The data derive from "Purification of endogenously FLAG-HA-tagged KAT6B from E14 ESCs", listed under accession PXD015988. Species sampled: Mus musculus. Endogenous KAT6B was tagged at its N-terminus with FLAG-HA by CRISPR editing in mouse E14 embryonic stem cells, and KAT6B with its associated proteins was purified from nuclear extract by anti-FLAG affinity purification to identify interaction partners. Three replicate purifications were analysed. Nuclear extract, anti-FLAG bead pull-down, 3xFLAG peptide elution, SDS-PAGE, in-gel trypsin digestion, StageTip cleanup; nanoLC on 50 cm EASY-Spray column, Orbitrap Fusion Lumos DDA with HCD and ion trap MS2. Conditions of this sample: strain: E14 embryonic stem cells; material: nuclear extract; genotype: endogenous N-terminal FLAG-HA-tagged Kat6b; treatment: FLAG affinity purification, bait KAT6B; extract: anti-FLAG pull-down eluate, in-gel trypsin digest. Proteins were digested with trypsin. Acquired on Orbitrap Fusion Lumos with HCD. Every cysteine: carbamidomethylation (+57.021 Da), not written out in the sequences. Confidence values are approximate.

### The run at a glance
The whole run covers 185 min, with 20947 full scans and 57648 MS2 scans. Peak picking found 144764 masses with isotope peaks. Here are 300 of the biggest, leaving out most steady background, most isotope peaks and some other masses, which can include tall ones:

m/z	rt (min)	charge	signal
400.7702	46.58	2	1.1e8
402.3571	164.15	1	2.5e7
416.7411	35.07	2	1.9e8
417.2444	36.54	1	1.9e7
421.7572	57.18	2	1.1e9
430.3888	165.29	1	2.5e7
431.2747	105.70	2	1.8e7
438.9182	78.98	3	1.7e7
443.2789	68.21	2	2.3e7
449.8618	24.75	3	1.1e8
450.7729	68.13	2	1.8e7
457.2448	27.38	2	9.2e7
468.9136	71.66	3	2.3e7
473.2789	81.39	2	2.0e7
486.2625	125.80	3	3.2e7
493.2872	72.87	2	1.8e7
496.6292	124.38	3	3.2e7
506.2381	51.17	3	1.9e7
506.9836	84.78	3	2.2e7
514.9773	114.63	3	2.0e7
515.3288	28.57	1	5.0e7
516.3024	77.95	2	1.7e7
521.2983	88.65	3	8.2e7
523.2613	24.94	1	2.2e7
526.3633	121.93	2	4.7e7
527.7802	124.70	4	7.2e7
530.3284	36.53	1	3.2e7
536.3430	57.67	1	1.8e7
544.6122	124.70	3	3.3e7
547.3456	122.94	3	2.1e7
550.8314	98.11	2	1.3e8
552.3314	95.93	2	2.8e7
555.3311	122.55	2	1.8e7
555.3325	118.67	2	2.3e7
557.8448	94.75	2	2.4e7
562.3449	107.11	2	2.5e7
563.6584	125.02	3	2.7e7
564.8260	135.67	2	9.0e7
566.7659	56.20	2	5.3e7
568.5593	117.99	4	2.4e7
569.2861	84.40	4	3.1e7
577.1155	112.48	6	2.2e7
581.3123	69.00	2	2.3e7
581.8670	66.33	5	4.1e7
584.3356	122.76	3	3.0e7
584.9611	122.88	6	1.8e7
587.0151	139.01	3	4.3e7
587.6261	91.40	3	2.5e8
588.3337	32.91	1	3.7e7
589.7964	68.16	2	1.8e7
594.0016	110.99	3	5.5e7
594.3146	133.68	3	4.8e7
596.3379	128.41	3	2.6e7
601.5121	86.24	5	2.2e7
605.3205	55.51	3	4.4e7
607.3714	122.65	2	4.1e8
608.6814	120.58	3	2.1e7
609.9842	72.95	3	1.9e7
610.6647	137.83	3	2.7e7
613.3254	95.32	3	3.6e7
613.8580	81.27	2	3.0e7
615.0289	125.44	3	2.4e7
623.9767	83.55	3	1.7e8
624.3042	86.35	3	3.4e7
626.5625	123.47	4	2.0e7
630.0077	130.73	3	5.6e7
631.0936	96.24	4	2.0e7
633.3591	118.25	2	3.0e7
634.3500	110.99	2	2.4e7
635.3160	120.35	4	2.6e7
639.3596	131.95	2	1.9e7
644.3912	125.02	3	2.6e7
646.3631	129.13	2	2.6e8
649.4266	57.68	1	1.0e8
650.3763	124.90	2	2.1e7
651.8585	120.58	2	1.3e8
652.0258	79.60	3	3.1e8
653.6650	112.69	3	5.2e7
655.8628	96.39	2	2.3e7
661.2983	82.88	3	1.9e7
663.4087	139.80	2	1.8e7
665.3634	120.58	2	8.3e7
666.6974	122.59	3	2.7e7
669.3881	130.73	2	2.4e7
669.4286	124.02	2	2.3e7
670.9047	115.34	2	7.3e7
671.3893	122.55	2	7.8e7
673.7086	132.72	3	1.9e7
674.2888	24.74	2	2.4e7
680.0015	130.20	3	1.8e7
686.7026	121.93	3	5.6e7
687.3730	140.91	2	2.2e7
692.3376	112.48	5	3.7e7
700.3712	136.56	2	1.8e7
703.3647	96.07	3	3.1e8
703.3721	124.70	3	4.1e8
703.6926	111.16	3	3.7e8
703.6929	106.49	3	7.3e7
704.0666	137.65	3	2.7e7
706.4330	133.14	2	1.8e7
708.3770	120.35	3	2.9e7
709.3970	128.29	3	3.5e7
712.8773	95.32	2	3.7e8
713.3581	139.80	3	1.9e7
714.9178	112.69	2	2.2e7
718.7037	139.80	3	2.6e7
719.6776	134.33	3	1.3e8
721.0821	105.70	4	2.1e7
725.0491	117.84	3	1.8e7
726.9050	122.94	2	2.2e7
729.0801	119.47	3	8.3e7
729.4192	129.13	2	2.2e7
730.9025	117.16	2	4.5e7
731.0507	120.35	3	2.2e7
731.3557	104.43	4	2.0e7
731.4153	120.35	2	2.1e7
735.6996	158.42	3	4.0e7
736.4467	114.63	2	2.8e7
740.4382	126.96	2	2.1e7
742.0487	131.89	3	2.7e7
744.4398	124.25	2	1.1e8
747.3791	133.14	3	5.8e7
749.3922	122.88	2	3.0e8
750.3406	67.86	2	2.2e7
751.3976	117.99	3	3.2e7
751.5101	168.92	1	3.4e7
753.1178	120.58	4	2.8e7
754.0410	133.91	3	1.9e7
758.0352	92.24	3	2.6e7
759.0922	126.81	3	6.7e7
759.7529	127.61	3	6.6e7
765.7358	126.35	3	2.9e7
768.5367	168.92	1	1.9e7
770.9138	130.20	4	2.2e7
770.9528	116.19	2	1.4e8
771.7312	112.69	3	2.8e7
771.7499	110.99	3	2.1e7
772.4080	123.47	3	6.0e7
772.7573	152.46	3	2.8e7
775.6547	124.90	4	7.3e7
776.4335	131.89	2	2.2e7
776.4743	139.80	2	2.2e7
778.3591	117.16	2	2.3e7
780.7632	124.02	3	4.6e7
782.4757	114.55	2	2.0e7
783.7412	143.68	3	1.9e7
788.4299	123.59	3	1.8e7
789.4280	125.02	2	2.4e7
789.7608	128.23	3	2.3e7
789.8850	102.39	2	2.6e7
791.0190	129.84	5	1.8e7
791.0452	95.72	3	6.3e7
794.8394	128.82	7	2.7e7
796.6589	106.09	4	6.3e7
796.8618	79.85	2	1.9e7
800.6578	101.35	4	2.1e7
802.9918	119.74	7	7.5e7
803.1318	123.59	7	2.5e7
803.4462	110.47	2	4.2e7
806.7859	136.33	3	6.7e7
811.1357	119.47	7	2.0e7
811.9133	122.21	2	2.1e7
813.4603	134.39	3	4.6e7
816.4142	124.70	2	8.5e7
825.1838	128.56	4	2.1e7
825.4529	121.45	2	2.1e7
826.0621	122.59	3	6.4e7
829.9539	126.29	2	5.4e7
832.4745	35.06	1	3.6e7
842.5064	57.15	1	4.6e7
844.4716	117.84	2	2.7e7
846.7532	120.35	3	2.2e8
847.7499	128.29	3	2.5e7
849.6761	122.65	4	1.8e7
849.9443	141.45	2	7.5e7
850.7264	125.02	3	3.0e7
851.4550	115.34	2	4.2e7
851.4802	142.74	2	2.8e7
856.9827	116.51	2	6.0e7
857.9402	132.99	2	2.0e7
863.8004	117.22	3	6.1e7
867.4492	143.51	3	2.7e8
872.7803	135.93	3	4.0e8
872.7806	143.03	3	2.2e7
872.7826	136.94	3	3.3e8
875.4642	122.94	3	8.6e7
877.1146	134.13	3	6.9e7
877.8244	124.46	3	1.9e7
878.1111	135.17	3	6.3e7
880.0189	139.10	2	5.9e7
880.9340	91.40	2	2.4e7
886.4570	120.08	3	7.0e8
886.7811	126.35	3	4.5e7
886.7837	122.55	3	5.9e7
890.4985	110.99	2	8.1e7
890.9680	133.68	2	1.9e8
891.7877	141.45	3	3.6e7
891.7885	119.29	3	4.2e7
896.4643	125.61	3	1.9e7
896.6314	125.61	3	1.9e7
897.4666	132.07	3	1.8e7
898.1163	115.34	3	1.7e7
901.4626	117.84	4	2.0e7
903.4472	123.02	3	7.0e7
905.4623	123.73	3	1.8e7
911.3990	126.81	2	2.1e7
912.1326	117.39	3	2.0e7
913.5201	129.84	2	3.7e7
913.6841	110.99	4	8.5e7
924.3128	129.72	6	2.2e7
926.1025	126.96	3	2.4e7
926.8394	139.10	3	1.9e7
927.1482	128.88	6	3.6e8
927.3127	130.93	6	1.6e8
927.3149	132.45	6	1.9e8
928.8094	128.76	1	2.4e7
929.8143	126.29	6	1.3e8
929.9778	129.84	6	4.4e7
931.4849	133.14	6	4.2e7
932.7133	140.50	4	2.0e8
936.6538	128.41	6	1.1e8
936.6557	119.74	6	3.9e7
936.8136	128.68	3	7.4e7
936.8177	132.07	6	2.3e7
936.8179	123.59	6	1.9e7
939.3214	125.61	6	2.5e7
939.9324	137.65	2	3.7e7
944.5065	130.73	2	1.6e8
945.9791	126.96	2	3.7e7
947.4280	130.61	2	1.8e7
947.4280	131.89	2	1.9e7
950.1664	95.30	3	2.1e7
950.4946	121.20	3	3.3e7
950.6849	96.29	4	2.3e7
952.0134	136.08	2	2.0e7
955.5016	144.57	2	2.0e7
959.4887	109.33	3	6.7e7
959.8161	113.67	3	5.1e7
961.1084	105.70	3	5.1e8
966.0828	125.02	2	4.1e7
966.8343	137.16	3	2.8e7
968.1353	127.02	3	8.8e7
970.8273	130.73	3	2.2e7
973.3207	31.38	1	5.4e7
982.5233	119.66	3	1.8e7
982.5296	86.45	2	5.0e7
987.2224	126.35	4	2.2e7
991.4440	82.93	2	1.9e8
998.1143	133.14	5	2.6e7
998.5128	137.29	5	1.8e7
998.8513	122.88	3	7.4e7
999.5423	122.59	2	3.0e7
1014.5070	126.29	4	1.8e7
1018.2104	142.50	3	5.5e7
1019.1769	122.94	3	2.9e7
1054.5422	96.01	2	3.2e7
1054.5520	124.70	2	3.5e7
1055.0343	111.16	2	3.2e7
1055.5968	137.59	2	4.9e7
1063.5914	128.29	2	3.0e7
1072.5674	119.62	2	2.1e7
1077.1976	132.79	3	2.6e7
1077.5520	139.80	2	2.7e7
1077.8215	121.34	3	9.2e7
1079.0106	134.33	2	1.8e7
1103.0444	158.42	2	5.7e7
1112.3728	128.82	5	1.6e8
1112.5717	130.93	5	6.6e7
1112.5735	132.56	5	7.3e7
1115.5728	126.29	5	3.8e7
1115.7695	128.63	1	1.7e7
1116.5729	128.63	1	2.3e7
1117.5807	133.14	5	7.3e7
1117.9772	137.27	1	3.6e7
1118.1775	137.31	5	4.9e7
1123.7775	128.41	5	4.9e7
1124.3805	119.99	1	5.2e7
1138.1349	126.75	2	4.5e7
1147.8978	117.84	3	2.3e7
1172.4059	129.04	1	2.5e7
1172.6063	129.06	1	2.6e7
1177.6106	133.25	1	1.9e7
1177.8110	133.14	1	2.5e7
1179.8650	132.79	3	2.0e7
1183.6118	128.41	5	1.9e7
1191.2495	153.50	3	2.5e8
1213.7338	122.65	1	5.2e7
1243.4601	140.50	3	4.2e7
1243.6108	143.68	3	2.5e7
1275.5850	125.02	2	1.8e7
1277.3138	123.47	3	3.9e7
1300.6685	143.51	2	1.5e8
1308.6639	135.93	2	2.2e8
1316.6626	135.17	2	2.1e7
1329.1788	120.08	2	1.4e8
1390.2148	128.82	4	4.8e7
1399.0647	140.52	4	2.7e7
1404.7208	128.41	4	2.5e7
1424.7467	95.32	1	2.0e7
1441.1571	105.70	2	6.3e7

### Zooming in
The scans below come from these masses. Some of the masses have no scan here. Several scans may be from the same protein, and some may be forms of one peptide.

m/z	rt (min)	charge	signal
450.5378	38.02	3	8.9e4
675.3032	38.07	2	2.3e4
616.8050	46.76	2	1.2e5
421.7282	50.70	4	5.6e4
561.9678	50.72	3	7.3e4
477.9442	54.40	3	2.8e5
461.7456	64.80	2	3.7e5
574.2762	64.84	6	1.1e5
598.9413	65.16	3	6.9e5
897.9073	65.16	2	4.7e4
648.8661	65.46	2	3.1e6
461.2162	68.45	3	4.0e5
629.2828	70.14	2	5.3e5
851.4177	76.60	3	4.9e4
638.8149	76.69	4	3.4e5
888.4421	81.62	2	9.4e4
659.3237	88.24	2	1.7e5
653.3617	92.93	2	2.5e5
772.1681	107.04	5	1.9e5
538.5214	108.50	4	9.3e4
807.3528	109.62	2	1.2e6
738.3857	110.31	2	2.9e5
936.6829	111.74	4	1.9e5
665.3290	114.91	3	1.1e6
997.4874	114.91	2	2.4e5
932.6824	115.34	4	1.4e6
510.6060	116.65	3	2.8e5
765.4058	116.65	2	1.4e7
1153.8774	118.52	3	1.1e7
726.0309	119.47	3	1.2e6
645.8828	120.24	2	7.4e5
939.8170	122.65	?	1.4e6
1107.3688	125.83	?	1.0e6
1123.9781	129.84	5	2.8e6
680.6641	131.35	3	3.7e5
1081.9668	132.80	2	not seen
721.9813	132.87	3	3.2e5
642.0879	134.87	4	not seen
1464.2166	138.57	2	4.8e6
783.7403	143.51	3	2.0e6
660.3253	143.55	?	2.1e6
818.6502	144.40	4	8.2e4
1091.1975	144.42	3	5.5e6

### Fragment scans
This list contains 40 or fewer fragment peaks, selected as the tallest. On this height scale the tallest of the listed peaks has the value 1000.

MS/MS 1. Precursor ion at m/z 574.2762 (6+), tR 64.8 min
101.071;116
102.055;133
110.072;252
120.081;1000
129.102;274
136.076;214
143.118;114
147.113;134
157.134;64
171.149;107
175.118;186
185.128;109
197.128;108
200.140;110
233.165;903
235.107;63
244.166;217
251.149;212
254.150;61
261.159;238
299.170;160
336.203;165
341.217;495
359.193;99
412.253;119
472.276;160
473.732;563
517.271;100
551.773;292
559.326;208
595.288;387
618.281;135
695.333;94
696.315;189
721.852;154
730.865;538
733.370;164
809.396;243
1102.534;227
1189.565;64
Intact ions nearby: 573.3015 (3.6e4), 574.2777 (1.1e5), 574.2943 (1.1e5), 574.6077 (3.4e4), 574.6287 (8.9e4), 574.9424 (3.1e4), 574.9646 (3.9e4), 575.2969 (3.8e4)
Identified fragments: no ion series assigned
Interpretation: no confident match

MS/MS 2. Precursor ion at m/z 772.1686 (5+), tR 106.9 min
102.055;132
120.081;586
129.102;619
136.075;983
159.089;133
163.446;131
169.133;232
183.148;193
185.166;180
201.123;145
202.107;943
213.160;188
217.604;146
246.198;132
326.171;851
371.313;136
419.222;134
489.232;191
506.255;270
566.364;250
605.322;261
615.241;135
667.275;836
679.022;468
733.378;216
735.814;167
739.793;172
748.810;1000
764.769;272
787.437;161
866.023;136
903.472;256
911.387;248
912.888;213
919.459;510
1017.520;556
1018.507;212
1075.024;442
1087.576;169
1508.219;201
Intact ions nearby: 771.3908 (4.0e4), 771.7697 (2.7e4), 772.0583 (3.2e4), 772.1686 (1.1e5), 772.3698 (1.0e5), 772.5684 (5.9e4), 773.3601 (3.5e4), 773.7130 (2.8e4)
Identified fragments:
748.810  b11++
136.075  imm Y
326.171  PID internal
667.275  b10++
129.102  y1-H2O
120.081  imm F
1017.520  y18++
919.459  y16++
1075.024  y19++
506.255  y5
605.322  y6
911.387  b14++
489.232  y5-NH3
213.160  LV internal
185.166  LV-CO internal
201.123  VT internal
102.055  imm E
Interpretation: KCCNHPYMIEYPIDPVTQEFKIDEELVTNSGK isolated at M+2
Confidence in the match: about even

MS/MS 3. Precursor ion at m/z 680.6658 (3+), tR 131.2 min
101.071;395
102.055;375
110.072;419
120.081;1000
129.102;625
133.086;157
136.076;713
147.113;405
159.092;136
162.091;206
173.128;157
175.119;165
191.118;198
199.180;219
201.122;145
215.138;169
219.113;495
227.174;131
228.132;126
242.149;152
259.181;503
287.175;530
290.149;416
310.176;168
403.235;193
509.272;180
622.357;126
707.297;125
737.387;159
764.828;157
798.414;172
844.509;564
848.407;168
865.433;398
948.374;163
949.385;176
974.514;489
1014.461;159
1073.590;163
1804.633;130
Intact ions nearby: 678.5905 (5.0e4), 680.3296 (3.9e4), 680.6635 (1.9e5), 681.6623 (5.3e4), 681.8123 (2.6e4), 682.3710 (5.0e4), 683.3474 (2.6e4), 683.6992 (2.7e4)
Identified fragments:
136.076  imm Y
129.102  y1-H2O
147.113  y1
865.433  y7
101.071  imm Q
102.055  imm E
509.272  y4
949.385  b8 iso1
310.176  y2
848.407  y7-NH3
1073.590  y9-H2O
948.374  b8
737.387  y6
622.357  y5
Interpretation: CPLAM(ox)TEELLQDLAQYK isolated at M+1
Confidence in the match: highly likely

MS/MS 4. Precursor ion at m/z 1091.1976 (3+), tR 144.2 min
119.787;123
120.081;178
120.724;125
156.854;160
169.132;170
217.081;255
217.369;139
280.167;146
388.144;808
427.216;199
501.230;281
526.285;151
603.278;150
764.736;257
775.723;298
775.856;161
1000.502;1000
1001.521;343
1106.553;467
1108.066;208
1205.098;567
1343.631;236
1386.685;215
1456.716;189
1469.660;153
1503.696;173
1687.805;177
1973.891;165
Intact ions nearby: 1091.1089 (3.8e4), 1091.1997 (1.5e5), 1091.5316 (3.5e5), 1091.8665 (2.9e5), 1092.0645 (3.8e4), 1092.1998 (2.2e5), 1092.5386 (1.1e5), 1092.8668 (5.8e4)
Identified fragments:
1000.502  y8
388.144  b4
1106.553  y19++
501.230  b5
217.081  b2
1343.631  y11
427.216  PLSE internal
1456.716  y12
120.081  imm F
1469.660  b14-NH3
526.285  PLSEV internal
Interpretation: DTGNIFSEPVPLSEVTELDEVPDYLDHIK
Confidence in the match: highly likely

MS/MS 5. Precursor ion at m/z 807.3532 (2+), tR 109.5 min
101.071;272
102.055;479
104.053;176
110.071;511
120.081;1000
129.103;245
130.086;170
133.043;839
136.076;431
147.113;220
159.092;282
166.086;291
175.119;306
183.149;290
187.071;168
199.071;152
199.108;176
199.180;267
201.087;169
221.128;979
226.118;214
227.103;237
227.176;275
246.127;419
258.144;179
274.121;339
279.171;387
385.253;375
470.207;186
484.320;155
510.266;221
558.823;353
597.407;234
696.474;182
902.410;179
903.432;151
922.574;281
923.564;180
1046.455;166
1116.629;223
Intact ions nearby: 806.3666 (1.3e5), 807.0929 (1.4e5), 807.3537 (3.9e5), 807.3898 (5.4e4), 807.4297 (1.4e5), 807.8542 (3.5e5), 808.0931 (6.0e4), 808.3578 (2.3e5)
Identified fragments:
120.081  imm F
133.043  imm C(cam)
102.055  imm E
279.171  y2
166.086  y1
227.176  b2
199.180  a2
1046.455  b10
Interpretation: ILENSEDSSAECLF
Confidence in the match: highly likely

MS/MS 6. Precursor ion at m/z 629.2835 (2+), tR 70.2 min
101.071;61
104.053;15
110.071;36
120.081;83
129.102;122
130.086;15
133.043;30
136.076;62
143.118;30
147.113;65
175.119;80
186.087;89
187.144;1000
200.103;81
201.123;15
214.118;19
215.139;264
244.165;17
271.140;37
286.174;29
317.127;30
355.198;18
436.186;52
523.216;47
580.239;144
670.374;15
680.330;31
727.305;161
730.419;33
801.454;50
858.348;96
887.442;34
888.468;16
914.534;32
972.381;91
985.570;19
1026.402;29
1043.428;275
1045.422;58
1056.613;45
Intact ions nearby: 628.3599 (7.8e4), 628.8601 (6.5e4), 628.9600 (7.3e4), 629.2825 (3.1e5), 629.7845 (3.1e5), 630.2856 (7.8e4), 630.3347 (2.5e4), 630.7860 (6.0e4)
Identified fragments:
187.144  a2
1043.428  y9
215.139  b2
727.305  y6
580.239  y5
129.102  y1-H2O
858.348  y7
972.381  y8
186.087  AN internal
120.081  imm F
147.113  y1
436.186  y3
523.216  y4
133.043  imm C(cam)
317.127  ANM internal
286.174  b3
1026.402  y9-NH3
104.053  imm M
130.086  y1-NH3
Interpretation: TIANMFGSCEK
Confidence in the match: almost certain
Likely also present: AQAALAVNISAAR (2+), giving y1 175.119, b2 200.103, b3 271.140, y7 730.419, y8 801.454, y11 1056.613

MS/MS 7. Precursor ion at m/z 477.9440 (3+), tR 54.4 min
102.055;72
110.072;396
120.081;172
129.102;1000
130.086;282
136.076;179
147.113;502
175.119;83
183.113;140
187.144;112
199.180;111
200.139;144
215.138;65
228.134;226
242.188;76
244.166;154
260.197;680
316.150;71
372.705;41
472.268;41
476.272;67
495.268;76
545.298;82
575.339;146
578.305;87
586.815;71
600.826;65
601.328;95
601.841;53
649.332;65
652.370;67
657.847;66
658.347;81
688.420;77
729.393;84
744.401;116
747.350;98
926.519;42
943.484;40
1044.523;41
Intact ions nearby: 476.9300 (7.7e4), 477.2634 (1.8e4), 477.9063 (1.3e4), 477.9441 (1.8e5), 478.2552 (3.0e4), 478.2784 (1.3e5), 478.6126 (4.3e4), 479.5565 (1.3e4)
Identified fragments:
129.102  y1-H2O
260.197  y2
147.113  y1
110.072  imm H
130.086  y1-NH3
136.076  imm Y
575.339  y5
744.401  b6
187.144  TL-CO internal
578.305  b10-NH3++
545.298  y9++
688.420  y6
242.188  y2-H2O
586.815  b10++
316.150  VTD internal
476.272  y4
652.370  y11++
215.138  TL internal
601.841  y10++
926.519  y8
372.705  b6++
472.268  parent-NH3+++
Interpretation: KTLYTHIVTDIK
Confidence in the match: almost certain

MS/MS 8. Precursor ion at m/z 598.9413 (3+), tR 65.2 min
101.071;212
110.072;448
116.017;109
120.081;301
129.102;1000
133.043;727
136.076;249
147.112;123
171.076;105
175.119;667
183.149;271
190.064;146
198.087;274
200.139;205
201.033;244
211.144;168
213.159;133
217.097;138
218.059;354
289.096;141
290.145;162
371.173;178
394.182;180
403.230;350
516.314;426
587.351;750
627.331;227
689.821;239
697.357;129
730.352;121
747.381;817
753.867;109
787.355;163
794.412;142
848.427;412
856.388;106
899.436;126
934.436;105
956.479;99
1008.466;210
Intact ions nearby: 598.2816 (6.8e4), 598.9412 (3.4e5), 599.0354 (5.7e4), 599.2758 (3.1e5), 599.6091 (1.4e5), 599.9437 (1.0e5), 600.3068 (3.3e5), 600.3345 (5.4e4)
Identified fragments:
747.381  y6
587.351  y5
133.043  imm C(cam)
175.119  y1
516.314  y4
848.427  y7
218.059  b2
403.230  y3
183.149  PL-CO internal
689.821  y11++
627.331  b6
1008.466  y8
200.139  AK internal
394.182  b7++
371.173  PLC internal
211.144  PL internal
787.355  b7
290.145  y2
190.064  a2
289.096  b3
730.352  y6-NH3
753.867  y12++
Interpretation: GCAKPLCCTCALLDR
Confidence in the match: almost certain

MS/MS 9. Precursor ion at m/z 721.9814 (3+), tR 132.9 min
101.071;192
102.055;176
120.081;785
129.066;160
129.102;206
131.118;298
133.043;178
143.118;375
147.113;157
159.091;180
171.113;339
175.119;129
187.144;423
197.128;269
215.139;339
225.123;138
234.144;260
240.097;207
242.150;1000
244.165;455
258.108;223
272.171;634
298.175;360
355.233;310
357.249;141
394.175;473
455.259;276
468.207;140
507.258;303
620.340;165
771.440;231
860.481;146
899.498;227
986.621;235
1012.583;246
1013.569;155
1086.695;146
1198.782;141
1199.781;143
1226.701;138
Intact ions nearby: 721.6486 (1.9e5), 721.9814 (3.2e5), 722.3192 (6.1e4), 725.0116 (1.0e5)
Identified fragments:
242.150  b3
120.081  imm F
394.175  y3
143.118  a2
171.113  b2
355.233  QLI internal
507.258  y4
234.144  y2
129.102  y1-H2O
101.071  imm Q
159.091  imm W
133.043  imm C(cam)
102.055  imm E
620.340  y5
147.113  y1
Interpretation: GLADFWCFECEQLICSK isolated at M+1
Confidence in the match: highly likely

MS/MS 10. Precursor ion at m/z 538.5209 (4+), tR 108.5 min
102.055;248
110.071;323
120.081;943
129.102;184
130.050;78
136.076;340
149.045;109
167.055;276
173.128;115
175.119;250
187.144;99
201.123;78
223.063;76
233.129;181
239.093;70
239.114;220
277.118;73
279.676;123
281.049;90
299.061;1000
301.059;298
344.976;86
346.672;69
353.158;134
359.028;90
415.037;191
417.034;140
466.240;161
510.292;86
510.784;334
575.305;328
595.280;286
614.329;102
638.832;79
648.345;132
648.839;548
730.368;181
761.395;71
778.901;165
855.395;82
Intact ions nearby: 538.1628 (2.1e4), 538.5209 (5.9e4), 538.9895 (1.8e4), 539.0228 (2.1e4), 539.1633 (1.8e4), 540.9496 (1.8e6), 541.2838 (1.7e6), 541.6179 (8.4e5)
Identified fragments:
120.081  imm F
648.839  y10++
136.076  imm Y
510.784  y8++
575.305  y9++
110.071  imm H
595.280  b5
175.119  y1
102.055  imm E
239.114  b2
730.368  y11++
778.901  y12++
466.240  b4
353.158  b3
279.676  y4++
855.395  b7
277.118  FE internal
346.672  b6++
Interpretation: THNLEPYFESFIN(deam)NLRR
Confidence in the match: highly likely
Alternatives: THNLEPYFESFINN(deam)LRR (less likely)
The doubt is over which residue is modified.

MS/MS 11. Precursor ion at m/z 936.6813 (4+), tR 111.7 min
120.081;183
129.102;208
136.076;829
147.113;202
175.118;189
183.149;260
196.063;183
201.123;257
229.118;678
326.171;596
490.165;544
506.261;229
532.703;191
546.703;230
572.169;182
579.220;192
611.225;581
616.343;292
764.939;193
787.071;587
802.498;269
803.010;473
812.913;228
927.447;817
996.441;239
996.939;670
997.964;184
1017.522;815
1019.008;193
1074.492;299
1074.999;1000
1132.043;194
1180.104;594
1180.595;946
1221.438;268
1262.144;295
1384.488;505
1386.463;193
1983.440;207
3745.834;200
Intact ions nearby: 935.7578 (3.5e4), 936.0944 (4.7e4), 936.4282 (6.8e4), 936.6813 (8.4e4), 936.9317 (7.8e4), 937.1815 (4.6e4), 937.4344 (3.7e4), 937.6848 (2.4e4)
Identified fragments:
136.076  imm Y
1017.522  y18++
326.171  PID internal
1180.104  y21++
787.071  y21+++
611.225  b9++
490.165  b7++
1384.488  b10
1074.492  y10-NH3
1221.438  b9
546.703  b8++
506.261  y5
129.102  y1-H2O
147.113  y1
120.081  imm F
572.169  b4
Interpretation: CCNHPYM(ox)IEYPIDPVTQEFKIDEELVTNSGK isolated at M+1
Confidence in the match: highly likely

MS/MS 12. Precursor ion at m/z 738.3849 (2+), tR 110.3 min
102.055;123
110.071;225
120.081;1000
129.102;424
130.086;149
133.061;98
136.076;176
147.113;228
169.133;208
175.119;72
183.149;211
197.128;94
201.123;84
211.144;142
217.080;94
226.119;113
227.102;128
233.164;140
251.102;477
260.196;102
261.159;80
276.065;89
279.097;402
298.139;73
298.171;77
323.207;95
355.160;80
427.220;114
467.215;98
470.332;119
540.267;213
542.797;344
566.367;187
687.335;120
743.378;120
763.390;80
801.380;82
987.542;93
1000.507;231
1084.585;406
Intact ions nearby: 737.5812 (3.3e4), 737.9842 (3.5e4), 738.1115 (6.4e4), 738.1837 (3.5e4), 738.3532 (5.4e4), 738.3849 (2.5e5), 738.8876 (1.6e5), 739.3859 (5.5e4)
Identified fragments:
251.102  a2
129.102  y1-H2O
1084.585  y10
279.097  b2
542.797  y10++
147.113  y1
136.076  imm Y
130.086  y1-NH3
102.055  imm E
226.119  PGA internal
987.542  y9
355.160  PGAE internal
Interpretation: DYIPGAEVLELEK
Confidence in the match: highly likely

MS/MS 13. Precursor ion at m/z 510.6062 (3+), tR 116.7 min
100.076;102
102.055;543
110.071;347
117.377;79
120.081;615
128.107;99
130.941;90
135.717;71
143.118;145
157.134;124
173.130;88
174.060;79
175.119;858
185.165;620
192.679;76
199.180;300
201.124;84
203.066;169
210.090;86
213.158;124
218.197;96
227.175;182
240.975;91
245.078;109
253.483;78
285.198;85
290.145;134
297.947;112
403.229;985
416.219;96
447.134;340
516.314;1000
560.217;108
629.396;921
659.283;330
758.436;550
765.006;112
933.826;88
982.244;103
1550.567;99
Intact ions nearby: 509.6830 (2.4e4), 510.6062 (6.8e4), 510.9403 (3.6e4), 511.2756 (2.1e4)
Identified fragments:
516.314  y4
403.229  y3
629.396  y5
175.119  y1
185.165  a2
758.436  y6
102.055  imm E
447.134  SDED internal
659.283  b6
199.180  LL-CO internal
227.175  LL internal
203.066  SD internal
290.145  y2
213.158  b2
245.078  DE internal
173.130  IS-CO internal
201.124  IS internal
Interpretation: VISDEDLELLLDR
Confidence in the match: almost certain

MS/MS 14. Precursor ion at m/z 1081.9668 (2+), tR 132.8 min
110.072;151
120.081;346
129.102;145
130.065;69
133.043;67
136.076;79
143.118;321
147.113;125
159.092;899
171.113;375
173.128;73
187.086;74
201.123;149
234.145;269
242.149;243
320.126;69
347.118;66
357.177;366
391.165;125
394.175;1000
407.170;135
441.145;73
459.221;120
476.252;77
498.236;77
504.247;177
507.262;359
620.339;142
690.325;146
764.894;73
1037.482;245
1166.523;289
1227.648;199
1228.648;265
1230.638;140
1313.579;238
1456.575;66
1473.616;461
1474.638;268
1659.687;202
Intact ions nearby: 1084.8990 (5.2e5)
Identified fragments:
394.175  y3
159.092  imm W
1473.616  y11
171.113  b2
357.177  b4
507.262  y4
120.081  imm F
143.118  a2
1166.523  y9
234.145  y2
1037.482  y8
242.149  b3
1313.579  y10
1659.687  y12
504.247  b5
690.325  b6
129.102  y1-H2O
620.339  y5
147.113  y1
476.252  a5
133.043  imm C(cam)
1456.575  y11-NH3
347.118  WC internal
Interpretation: GLADFWCFECEQLICSK
Confidence in the match: almost certain

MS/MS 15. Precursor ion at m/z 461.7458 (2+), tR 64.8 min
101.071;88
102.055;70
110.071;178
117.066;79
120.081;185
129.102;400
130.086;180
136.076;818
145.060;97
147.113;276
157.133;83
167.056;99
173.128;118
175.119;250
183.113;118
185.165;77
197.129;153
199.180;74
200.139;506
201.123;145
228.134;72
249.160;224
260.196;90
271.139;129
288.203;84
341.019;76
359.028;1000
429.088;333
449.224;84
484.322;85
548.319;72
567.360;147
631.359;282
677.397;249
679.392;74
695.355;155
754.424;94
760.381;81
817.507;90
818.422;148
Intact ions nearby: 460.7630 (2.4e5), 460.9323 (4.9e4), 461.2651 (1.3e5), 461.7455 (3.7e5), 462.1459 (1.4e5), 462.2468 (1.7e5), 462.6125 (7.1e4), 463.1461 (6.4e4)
Identified fragments:
200.139  a2
631.359  y5-CH4SO
175.119  y1
695.355  y5
484.322  y4-CH4SO
288.203  y2
548.319  y4
228.134  b2
Interpretation: NIM(ox)M(ox)LLR
Confidence in the match: almost certain

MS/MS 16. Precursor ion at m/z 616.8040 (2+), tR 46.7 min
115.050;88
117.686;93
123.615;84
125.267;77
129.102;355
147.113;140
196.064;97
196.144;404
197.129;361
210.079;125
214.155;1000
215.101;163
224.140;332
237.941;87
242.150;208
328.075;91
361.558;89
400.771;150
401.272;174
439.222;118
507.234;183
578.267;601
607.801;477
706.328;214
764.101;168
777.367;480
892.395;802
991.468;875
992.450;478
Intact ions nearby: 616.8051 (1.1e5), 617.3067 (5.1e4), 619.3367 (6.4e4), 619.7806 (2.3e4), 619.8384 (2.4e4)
Identified fragments:
214.155  a2
991.468  y9
892.395  y8
578.267  y5
777.367  y7
607.801  parent-H2O++
224.140  b2-H2O
706.328  y6
242.150  b2
507.234  y4
215.101  VD internal
439.222  b4-NH3
Interpretation: QIVDAQAACTR
Confidence in the match: almost certain

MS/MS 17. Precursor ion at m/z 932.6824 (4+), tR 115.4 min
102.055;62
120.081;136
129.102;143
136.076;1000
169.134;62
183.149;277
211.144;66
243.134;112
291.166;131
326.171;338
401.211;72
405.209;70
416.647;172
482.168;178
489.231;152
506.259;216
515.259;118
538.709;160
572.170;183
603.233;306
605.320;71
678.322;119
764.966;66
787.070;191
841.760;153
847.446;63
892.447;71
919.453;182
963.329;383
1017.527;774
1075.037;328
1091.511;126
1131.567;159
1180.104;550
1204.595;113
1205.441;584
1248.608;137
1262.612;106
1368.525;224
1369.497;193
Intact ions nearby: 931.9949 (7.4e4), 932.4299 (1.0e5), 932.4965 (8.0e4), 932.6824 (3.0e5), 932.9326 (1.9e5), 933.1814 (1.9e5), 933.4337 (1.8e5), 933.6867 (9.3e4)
Identified fragments:
136.076  imm Y
1017.527  y18++
1205.441  b9
1180.104  y21++
963.329  b7
326.171  PID internal
1075.037  y19++
603.233  b9++
183.149  PI-CO internal
1368.525  b10
506.259  y5
787.070  y21+++
572.170  b4
919.453  y16++
482.168  b7++
416.647  b6++
538.709  b8++
1131.567  y20++
489.231  y5-NH3
129.102  y1-H2O
120.081  imm F
291.166  y3
1091.511  y10
1204.595  y11
243.134  IE internal
605.320  y6
405.209  y4
211.144  PI internal
847.446  y8
102.055  imm E
Interpretation: CCNHPYMIEYPIDPVTQEFKIDEELVTNSGK isolated at M+1
Confidence in the match: almost certain

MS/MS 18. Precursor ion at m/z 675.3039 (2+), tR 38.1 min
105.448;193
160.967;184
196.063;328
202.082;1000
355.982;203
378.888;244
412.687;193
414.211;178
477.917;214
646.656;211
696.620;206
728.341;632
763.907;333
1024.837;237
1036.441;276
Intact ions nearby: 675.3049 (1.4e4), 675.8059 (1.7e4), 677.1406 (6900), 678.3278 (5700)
Identified fragments:
202.082  b2
728.341  y6
Interpretation: SNIFCSNTNHR
Confidence in the match: about even

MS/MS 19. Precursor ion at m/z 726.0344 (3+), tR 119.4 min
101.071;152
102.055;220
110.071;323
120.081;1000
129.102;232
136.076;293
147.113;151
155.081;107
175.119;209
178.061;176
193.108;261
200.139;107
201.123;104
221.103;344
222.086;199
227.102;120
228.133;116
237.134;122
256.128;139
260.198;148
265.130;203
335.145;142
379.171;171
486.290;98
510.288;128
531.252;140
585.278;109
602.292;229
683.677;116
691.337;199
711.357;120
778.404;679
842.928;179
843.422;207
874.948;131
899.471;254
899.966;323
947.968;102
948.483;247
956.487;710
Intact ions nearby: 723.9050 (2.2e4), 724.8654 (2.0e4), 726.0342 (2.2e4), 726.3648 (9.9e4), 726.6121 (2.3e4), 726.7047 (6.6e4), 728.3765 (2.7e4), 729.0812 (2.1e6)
Identified fragments:
120.081  imm F
956.487  y15++
778.404  y12++
110.071  imm H
899.966  y14++ iso1
136.076  imm Y
899.471  y14++
102.055  imm E
175.119  y1
265.130  b2
842.928  y13++
379.171  b3
510.288  y8++
237.134  a2
227.102  EP internal
683.677  y16+++
228.133  NL internal
200.139  NL-CO internal
947.968  y15-NH3++
Interpretation: (+26)-THNLEPYFESFINNLRR
Confidence in the match: less likely

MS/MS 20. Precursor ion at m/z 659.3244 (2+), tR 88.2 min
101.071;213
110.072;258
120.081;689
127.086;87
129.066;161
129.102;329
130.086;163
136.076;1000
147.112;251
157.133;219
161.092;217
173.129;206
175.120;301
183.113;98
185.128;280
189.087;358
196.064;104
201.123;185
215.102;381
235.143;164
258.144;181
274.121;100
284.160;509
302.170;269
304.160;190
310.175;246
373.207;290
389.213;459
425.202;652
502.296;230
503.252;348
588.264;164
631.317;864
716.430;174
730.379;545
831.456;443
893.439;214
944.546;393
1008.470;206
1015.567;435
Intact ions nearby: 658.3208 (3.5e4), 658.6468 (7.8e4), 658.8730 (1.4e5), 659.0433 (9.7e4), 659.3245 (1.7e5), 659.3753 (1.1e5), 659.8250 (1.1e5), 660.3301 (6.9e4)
Identified fragments:
136.076  imm Y
631.317  y5
425.202  b4
730.379  y6
503.252  y4
175.120  y1
310.175  b3
893.439  y7
101.071  imm Q
1008.470  y8
304.160  y2
588.264  b5
183.113  a2
Interpretation: (pyro)-QVVDYVQAQER
Confidence in the match: almost certain
Likely also present: TSIAIDTIINQK (2+), giving y1 147.112, b2 189.087, b3 302.170, b4 373.207, y3 389.213, y4 502.296, y6 716.430, y7 831.456, y9 1015.567

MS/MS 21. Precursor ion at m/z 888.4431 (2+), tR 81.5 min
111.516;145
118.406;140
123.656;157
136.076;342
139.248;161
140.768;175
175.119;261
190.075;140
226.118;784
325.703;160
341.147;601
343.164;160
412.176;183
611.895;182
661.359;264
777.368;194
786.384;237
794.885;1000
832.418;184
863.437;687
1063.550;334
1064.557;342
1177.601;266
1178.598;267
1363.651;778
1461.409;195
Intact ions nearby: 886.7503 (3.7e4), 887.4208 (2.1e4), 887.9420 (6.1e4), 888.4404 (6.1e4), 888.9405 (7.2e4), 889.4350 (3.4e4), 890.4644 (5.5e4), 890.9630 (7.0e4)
Identified fragments: no ion series assigned
Interpretation: no reliable match

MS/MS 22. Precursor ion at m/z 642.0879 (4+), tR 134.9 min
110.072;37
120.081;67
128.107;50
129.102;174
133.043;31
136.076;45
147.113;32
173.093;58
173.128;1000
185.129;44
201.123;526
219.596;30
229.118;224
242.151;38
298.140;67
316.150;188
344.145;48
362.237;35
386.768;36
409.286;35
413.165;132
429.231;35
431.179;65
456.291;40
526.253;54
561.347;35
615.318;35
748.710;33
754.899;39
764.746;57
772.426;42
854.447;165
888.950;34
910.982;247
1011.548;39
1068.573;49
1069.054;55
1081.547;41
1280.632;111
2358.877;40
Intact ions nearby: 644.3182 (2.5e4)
Identified fragments:
173.128  a2
201.123  b2
910.982  y16++
229.118  LD internal
316.150  b3
129.102  y1-H2O
854.447  y15++
1280.632  y11
298.140  b3-H2O
431.179  DLDS internal
526.253  b5-H2O
1068.573  y19++
344.145  DLD internal
136.076  imm Y
185.129  IA internal
772.426  y7-NH3
1081.547  y9
362.237  y3
429.231  b4
147.113  y1
Interpretation: SLDLDSIIAEVKAQYEDIAQKSK isolated at M+1
Confidence in the match: about even

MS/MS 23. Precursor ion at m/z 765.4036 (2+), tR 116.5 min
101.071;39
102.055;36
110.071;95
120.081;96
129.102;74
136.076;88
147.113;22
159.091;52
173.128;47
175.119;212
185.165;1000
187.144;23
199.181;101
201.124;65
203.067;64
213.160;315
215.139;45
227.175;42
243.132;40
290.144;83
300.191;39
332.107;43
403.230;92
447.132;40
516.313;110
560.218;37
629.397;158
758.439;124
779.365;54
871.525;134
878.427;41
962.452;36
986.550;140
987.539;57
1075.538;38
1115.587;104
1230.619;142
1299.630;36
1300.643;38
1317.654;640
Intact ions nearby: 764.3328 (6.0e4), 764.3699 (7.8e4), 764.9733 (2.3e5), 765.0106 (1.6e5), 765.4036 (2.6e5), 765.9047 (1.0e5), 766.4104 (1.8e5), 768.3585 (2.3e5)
The same neutral mass as scan 13, in a different charge state and at about the same time. Shared peaks include that scan's b2, y1, y2, y3, y4, y5 and y6.
Identified fragments:
185.165  a2
1317.654  y11
213.160  b2
175.119  y1
629.397  y5
1230.619  y10
986.550  y8
871.525  y7
758.439  y6
516.313  y4
1115.587  y9
199.181  LL-CO internal
403.230  y3
290.144  y2
201.124  IS internal
203.067  SD internal
173.128  IS-CO internal
215.139  LE-CO internal
332.107  SDE internal
227.175  LL internal
243.132  LE internal
447.132  SDED internal
300.191  b3
1300.643  y11-H2O iso1
1299.630  y11-H2O
102.055  imm E
Interpretation: VISDEDLELLLDR
Confidence in the match: almost certain

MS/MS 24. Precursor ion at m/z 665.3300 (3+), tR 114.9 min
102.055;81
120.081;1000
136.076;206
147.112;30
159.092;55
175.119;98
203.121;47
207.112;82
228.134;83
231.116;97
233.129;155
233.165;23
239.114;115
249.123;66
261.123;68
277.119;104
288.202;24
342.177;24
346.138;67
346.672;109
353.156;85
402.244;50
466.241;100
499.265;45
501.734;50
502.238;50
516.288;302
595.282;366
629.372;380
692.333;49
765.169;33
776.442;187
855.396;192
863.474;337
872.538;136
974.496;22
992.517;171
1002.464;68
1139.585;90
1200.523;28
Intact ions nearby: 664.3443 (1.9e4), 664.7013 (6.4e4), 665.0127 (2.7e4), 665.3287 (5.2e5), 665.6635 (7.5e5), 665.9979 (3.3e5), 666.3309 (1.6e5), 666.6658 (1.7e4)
Compared with scan 10, this peptide measures about 157.09 Da lighter. Shared peaks include scan 10's b2, b3, b4, b5, b6++, b7 and y1.
Identified fragments:
120.081  imm F
629.372  y5
595.282  b5
863.474  y7
516.288  y4
136.076  imm Y
855.396  b7
776.442  y6
992.517  y8
233.129  PY-CO internal
239.114  b2
346.672  b6++
277.119  FE internal
466.241  b4
175.119  y1
1139.585  y9
353.156  b3
228.134  NL internal
102.055  imm E
261.123  PY internal
1002.464  b8
249.123  FE-CO internal
502.238  b8++ iso1
402.244  y3
501.734  b8++
692.333  b6
499.265  y4-NH3
1200.523  b10-H2O
288.202  y2
342.177  INN internal
974.496  y8-H2O
Interpretation: THNLEPYFESFINNLR
Confidence in the match: almost certain

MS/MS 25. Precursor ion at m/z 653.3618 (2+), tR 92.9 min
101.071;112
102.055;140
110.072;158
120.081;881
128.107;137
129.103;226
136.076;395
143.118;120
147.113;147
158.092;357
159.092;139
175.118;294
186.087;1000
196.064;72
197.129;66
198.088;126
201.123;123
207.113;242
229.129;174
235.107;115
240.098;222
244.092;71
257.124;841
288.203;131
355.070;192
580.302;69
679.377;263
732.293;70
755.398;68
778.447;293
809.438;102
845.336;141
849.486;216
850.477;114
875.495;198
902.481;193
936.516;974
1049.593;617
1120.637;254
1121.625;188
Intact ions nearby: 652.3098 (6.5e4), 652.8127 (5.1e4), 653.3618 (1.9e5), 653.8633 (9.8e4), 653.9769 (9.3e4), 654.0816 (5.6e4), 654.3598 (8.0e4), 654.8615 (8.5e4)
Identified fragments:
186.087  b2
936.516  y8
257.124  b3
1049.593  y9
136.076  imm Y
158.092  a2
175.118  y1
778.447  y6
679.377  y5
1120.637  y10
240.098  b3-NH3
849.486  y7
229.129  a3
102.055  imm E
201.123  LS internal
Interpretation: NAALSAVVEIYR
Confidence in the match: almost certain

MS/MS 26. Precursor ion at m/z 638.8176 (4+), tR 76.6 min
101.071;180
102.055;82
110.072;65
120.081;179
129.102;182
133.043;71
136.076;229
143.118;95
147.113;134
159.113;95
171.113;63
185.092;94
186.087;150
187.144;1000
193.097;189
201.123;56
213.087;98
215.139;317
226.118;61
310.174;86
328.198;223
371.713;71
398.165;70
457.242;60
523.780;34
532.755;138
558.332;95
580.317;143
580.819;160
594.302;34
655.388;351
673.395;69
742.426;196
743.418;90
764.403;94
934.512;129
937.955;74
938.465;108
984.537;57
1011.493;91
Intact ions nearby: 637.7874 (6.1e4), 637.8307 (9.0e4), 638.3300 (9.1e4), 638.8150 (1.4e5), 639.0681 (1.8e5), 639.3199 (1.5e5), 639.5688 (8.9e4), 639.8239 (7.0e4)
Identified fragments:
187.144  a2
655.388  y6
215.139  b2
328.198  y6++
742.426  y7
129.102  y1-H2O
120.081  imm F
186.087  AN internal
147.113  y1
558.332  y5
185.092  SP internal
1011.493  y18++
102.055  imm E
937.955  y17++
371.713  y7++
133.043  imm C(cam)
984.537  y9
201.123  TV internal
Interpretation: TIANMFGSCEKETVELSPTGRPK
Confidence in the match: highly likely

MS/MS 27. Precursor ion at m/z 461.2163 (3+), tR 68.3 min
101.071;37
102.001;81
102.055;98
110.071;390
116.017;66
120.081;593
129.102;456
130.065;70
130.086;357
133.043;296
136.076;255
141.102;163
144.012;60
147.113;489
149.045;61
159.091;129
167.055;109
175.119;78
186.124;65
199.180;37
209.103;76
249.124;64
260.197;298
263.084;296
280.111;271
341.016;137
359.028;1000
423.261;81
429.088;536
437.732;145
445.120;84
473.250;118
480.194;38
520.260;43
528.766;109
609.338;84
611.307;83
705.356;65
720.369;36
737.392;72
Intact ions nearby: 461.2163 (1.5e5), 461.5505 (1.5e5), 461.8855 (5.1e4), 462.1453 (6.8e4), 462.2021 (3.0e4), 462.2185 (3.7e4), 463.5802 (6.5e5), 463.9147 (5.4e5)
Identified fragments:
120.081  imm F
147.113  y1
129.102  y1-H2O
110.071  imm H
130.086  y1-NH3
260.197  y2
133.043  a1
280.111  a2
136.076  imm Y
437.732  y6++
159.091  imm W
473.250  y7++
528.766  y8-H2O++
102.055  imm E
609.338  y4
611.307  y9++
423.261  y3
209.103  AH internal
737.392  y5
480.194  b7++
101.071  imm Q
720.369  y5-NH3
Interpretation: CFEAHQWYLK
Confidence in the match: almost certain

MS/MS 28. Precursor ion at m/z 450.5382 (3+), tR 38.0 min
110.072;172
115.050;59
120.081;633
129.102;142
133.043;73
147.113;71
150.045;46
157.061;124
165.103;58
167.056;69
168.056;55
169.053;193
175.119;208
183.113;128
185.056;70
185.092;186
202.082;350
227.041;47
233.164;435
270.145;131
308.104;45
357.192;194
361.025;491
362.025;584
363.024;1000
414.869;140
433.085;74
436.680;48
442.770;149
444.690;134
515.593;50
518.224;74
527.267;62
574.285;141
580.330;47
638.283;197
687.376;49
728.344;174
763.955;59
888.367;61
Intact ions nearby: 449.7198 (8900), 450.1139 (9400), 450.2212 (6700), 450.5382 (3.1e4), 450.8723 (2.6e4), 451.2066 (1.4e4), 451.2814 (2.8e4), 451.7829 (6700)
Identified fragments:
120.081  imm F
202.082  b2
175.119  y1
728.344  y6
110.072  imm H
444.690  y7++
518.224  y8++
133.043  imm C(cam)
185.056  b2-NH3
527.267  y4
888.367  y7
Interpretation: SNIFCSNTNHR
Confidence in the match: almost certain

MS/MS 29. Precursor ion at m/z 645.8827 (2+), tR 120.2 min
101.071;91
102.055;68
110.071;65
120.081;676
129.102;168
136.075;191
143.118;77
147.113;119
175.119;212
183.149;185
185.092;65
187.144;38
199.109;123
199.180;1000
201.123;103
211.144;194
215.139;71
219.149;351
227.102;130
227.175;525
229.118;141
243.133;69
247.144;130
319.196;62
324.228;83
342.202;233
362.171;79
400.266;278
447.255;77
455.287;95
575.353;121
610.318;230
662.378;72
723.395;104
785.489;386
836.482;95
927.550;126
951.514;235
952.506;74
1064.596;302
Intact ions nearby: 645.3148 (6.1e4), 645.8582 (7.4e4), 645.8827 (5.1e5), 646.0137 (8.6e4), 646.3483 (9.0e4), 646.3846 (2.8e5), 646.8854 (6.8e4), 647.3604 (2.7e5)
Identified fragments:
199.180  a2
227.175  b2
1064.596  y9
951.514  y8
342.202  LLD internal
610.318  y5
136.075  imm Y
129.102  y1-H2O
229.118  LD internal
147.113  y1
723.395  y6
201.123  y2-NH3
455.287  b4
836.482  y7
101.071  imm Q
447.255  y4
319.196  y3
Interpretation: LLLDLLYQTAK
Confidence in the match: highly likely

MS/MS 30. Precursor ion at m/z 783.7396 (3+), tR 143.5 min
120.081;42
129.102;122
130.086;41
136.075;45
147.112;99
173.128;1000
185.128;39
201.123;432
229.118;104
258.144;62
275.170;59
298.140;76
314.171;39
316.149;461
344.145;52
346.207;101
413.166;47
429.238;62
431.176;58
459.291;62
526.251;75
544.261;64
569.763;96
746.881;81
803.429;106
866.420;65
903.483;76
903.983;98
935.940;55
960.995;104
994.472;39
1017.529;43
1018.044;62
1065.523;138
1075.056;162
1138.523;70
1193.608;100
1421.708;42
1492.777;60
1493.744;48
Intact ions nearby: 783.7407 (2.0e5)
Identified fragments:
173.128  a2
316.149  b3
201.123  b2
1075.056  y19++
1065.523  y9
129.102  y1-H2O
803.429  y14++
960.995  y17++
229.118  LD internal
346.207  y3
1193.608  y10
147.112  y1
903.983  y16++ iso1
746.881  y13++
298.140  b3-H2O
903.483  y16++
526.251  b5-H2O
866.420  y7
544.261  b5
459.291  y4
258.144  y2-NH3
429.238  b4
1492.777  y13
275.170  y2
431.176  DLDS internal
344.145  DLD internal
136.075  imm Y
1017.529  y18++
1421.708  y12
130.086  y1-NH3
314.171  IAE internal
994.472  y8
185.128  IA internal
Interpretation: SLDLDSIIAEVKAQYEDIAQK
Confidence in the match: almost certain

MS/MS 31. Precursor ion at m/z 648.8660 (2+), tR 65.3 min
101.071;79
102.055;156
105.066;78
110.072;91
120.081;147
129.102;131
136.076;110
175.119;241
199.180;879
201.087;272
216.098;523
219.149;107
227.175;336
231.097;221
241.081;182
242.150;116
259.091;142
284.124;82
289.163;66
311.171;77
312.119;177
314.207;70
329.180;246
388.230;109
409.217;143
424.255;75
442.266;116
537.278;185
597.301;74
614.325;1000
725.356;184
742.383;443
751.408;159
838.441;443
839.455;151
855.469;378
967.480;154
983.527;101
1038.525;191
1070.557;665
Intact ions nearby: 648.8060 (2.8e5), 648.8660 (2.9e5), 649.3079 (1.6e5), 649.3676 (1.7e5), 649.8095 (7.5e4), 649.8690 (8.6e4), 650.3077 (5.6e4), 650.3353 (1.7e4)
Identified fragments:
614.325  y5
199.180  a2
1070.557  y9
216.098  SQ internal
742.383  y6
838.441  y7-NH3
855.469  y7
227.175  b2
329.180  ISQ internal
175.119  y1
725.356  y6-NH3
102.055  imm E
442.266  b4
242.150  QI internal
388.230  y3
983.527  y8
101.071  imm Q
311.171  ISQ-H2O internal
424.255  b4-H2O
597.301  y5-NH3
314.207  b3
289.163  y2
Interpretation: LISQIQPEVNR
Confidence in the match: almost certain

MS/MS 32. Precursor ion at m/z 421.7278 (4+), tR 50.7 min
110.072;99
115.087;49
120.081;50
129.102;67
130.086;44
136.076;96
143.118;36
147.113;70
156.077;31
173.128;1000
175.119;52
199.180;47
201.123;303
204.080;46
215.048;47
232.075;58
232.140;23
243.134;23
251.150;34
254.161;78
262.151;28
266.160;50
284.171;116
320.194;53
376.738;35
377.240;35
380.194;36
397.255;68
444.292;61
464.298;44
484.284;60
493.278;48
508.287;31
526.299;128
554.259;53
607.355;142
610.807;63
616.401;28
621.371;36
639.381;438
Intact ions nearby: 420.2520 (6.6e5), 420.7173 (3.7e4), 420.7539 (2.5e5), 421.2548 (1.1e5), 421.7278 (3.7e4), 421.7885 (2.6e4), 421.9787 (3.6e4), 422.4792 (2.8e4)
Identified fragments:
136.076  imm Y
254.161  b2
610.807  y11++
554.259  y10++
175.119  y1
464.298  b4
262.151  y2
Interpretation: RPPLLARPDEGGYSR
Confidence in the match: highly likely

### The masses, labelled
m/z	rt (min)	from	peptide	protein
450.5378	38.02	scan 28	SNIFCSNTNHR	Pml
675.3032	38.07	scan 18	SNIFCSNTNHR (uncertain)	Pml, if the peptide is right
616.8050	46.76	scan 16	QIVDAQAACTR	Pml
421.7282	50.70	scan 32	RPPLLARPDEGGYSR	Pphln1
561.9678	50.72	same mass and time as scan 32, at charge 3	RPPLLARPDEGGYSR	Pphln1
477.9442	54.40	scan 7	KTLYTHIVTDIK	Sdad1
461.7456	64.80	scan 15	NIM(ox)M(ox)LLR	Hells
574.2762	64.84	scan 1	unknown	-
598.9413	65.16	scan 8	GCAKPLCCTCALLDR	Pml
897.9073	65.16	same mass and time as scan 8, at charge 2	GCAKPLCCTCALLDR	Pml
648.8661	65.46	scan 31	LISQIQPEVNR	Hells
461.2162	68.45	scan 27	CFEAHQWYLK	Pml
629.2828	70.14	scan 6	TIANMFGSCEK	Hells
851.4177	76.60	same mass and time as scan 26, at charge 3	TIANMFGSCEKETVELSPTGRPK	Hells
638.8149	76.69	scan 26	TIANMFGSCEKETVELSPTGRPK	Hells
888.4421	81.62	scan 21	unknown	-
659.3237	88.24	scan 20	(pyro)-QVVDYVQAQER	Pml
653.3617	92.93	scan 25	NAALSAVVEIYR	Clasp2 (or a close relative)
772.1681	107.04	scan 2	KCCNHPYMIEYPIDPVTQEFKIDEELVTNSGK isolated at M+2 (uncertain)	Hells, if the peptide is right
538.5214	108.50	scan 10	THNLEPYFESFIN(deam)NLRR (site uncertain)	KRT1 of Homo sapiens (or a close relative), a contaminant
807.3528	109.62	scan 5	ILENSEDSSAECLF	Hells
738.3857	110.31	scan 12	DYIPGAEVLELEK	Sdad1
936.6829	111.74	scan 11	CCNHPYM(ox)IEYPIDPVTQEFKIDEELVTNSGK isolated at M+1	Hells
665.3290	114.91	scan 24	THNLEPYFESFINNLR	KRT1 of Homo sapiens (or a close relative), a contaminant
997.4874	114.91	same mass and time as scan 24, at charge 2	THNLEPYFESFINNLR	KRT1 of Homo sapiens (or a close relative), a contaminant
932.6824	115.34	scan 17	CCNHPYMIEYPIDPVTQEFKIDEELVTNSGK isolated at M+1	Hells
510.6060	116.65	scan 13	VISDEDLELLLDR	Hells
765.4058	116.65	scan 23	VISDEDLELLLDR	Hells
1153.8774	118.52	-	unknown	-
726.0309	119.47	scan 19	(+26)-THNLEPYFESFINNLRR (only a guess)	KRT1 of Homo sapiens (or a close relative), a contaminant, if the peptide is right
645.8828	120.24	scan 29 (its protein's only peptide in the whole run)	LLLDLLYQTAK	Arhgap19 (rests on one peptide)
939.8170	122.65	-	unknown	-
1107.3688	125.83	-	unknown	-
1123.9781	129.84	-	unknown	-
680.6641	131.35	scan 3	CPLAM(ox)TEELLQDLAQYK isolated at M+1	Sdad1
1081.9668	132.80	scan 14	GLADFWCFECEQLICSK	Pml
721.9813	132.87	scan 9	GLADFWCFECEQLICSK isolated at M+1	Pml
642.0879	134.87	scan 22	SLDLDSIIAEVKAQYEDIAQKSK isolated at M+1 (uncertain)	KRT1 of Homo sapiens (or a close relative), a contaminant, if the peptide is right
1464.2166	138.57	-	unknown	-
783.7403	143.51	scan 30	SLDLDSIIAEVKAQYEDIAQK	KRT1 of Homo sapiens (or a close relative), a contaminant
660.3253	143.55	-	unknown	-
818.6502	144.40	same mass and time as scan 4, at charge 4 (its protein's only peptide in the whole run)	DTGNIFSEPVPLSEVTELDEVPDYLDHIK	Brpf1 (rests on one peptide)
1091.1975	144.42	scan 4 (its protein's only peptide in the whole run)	DTGNIFSEPVPLSEVTELDEVPDYLDHIK	Brpf1 (rests on one peptide)

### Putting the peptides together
- Scans 3, 7 and 12: 3 peptides of Protein SDA1 homolog (Sdad1, Q80UZ2). These scans cover residues 135-146, 405-421 and 474-486 of its 687 residues.
- Scans 5, 6, 11, 13, 15, 17, 23, 26 and 31: 7 peptides of Lymphocyte-specific helicase (Hells, Q60848). These scans cover residues 470-492, 514-524, 545-551, 553-583, 774-786 and 808-821 of its 821 residues. Scan 2 may belong here too.
- Scans 8, 9, 14, 16, 20, 27 and 28: 6 peptides of Protein PML (Pml, Q60953). These scans cover residues 126-136, 139-165, 189-199, 210-224 and 289-299 of its 885 residues. Scan 18 may belong here too.
- Scans 10, 24 and 30: 3 peptides of Keratin, type II cytoskeletal 1 (KRT1, P04264, Homo sapiens), a common contaminant. These scans cover residues 224-240 and 344-364 of its 644 residues. Scans 19 and 22 may belong here too.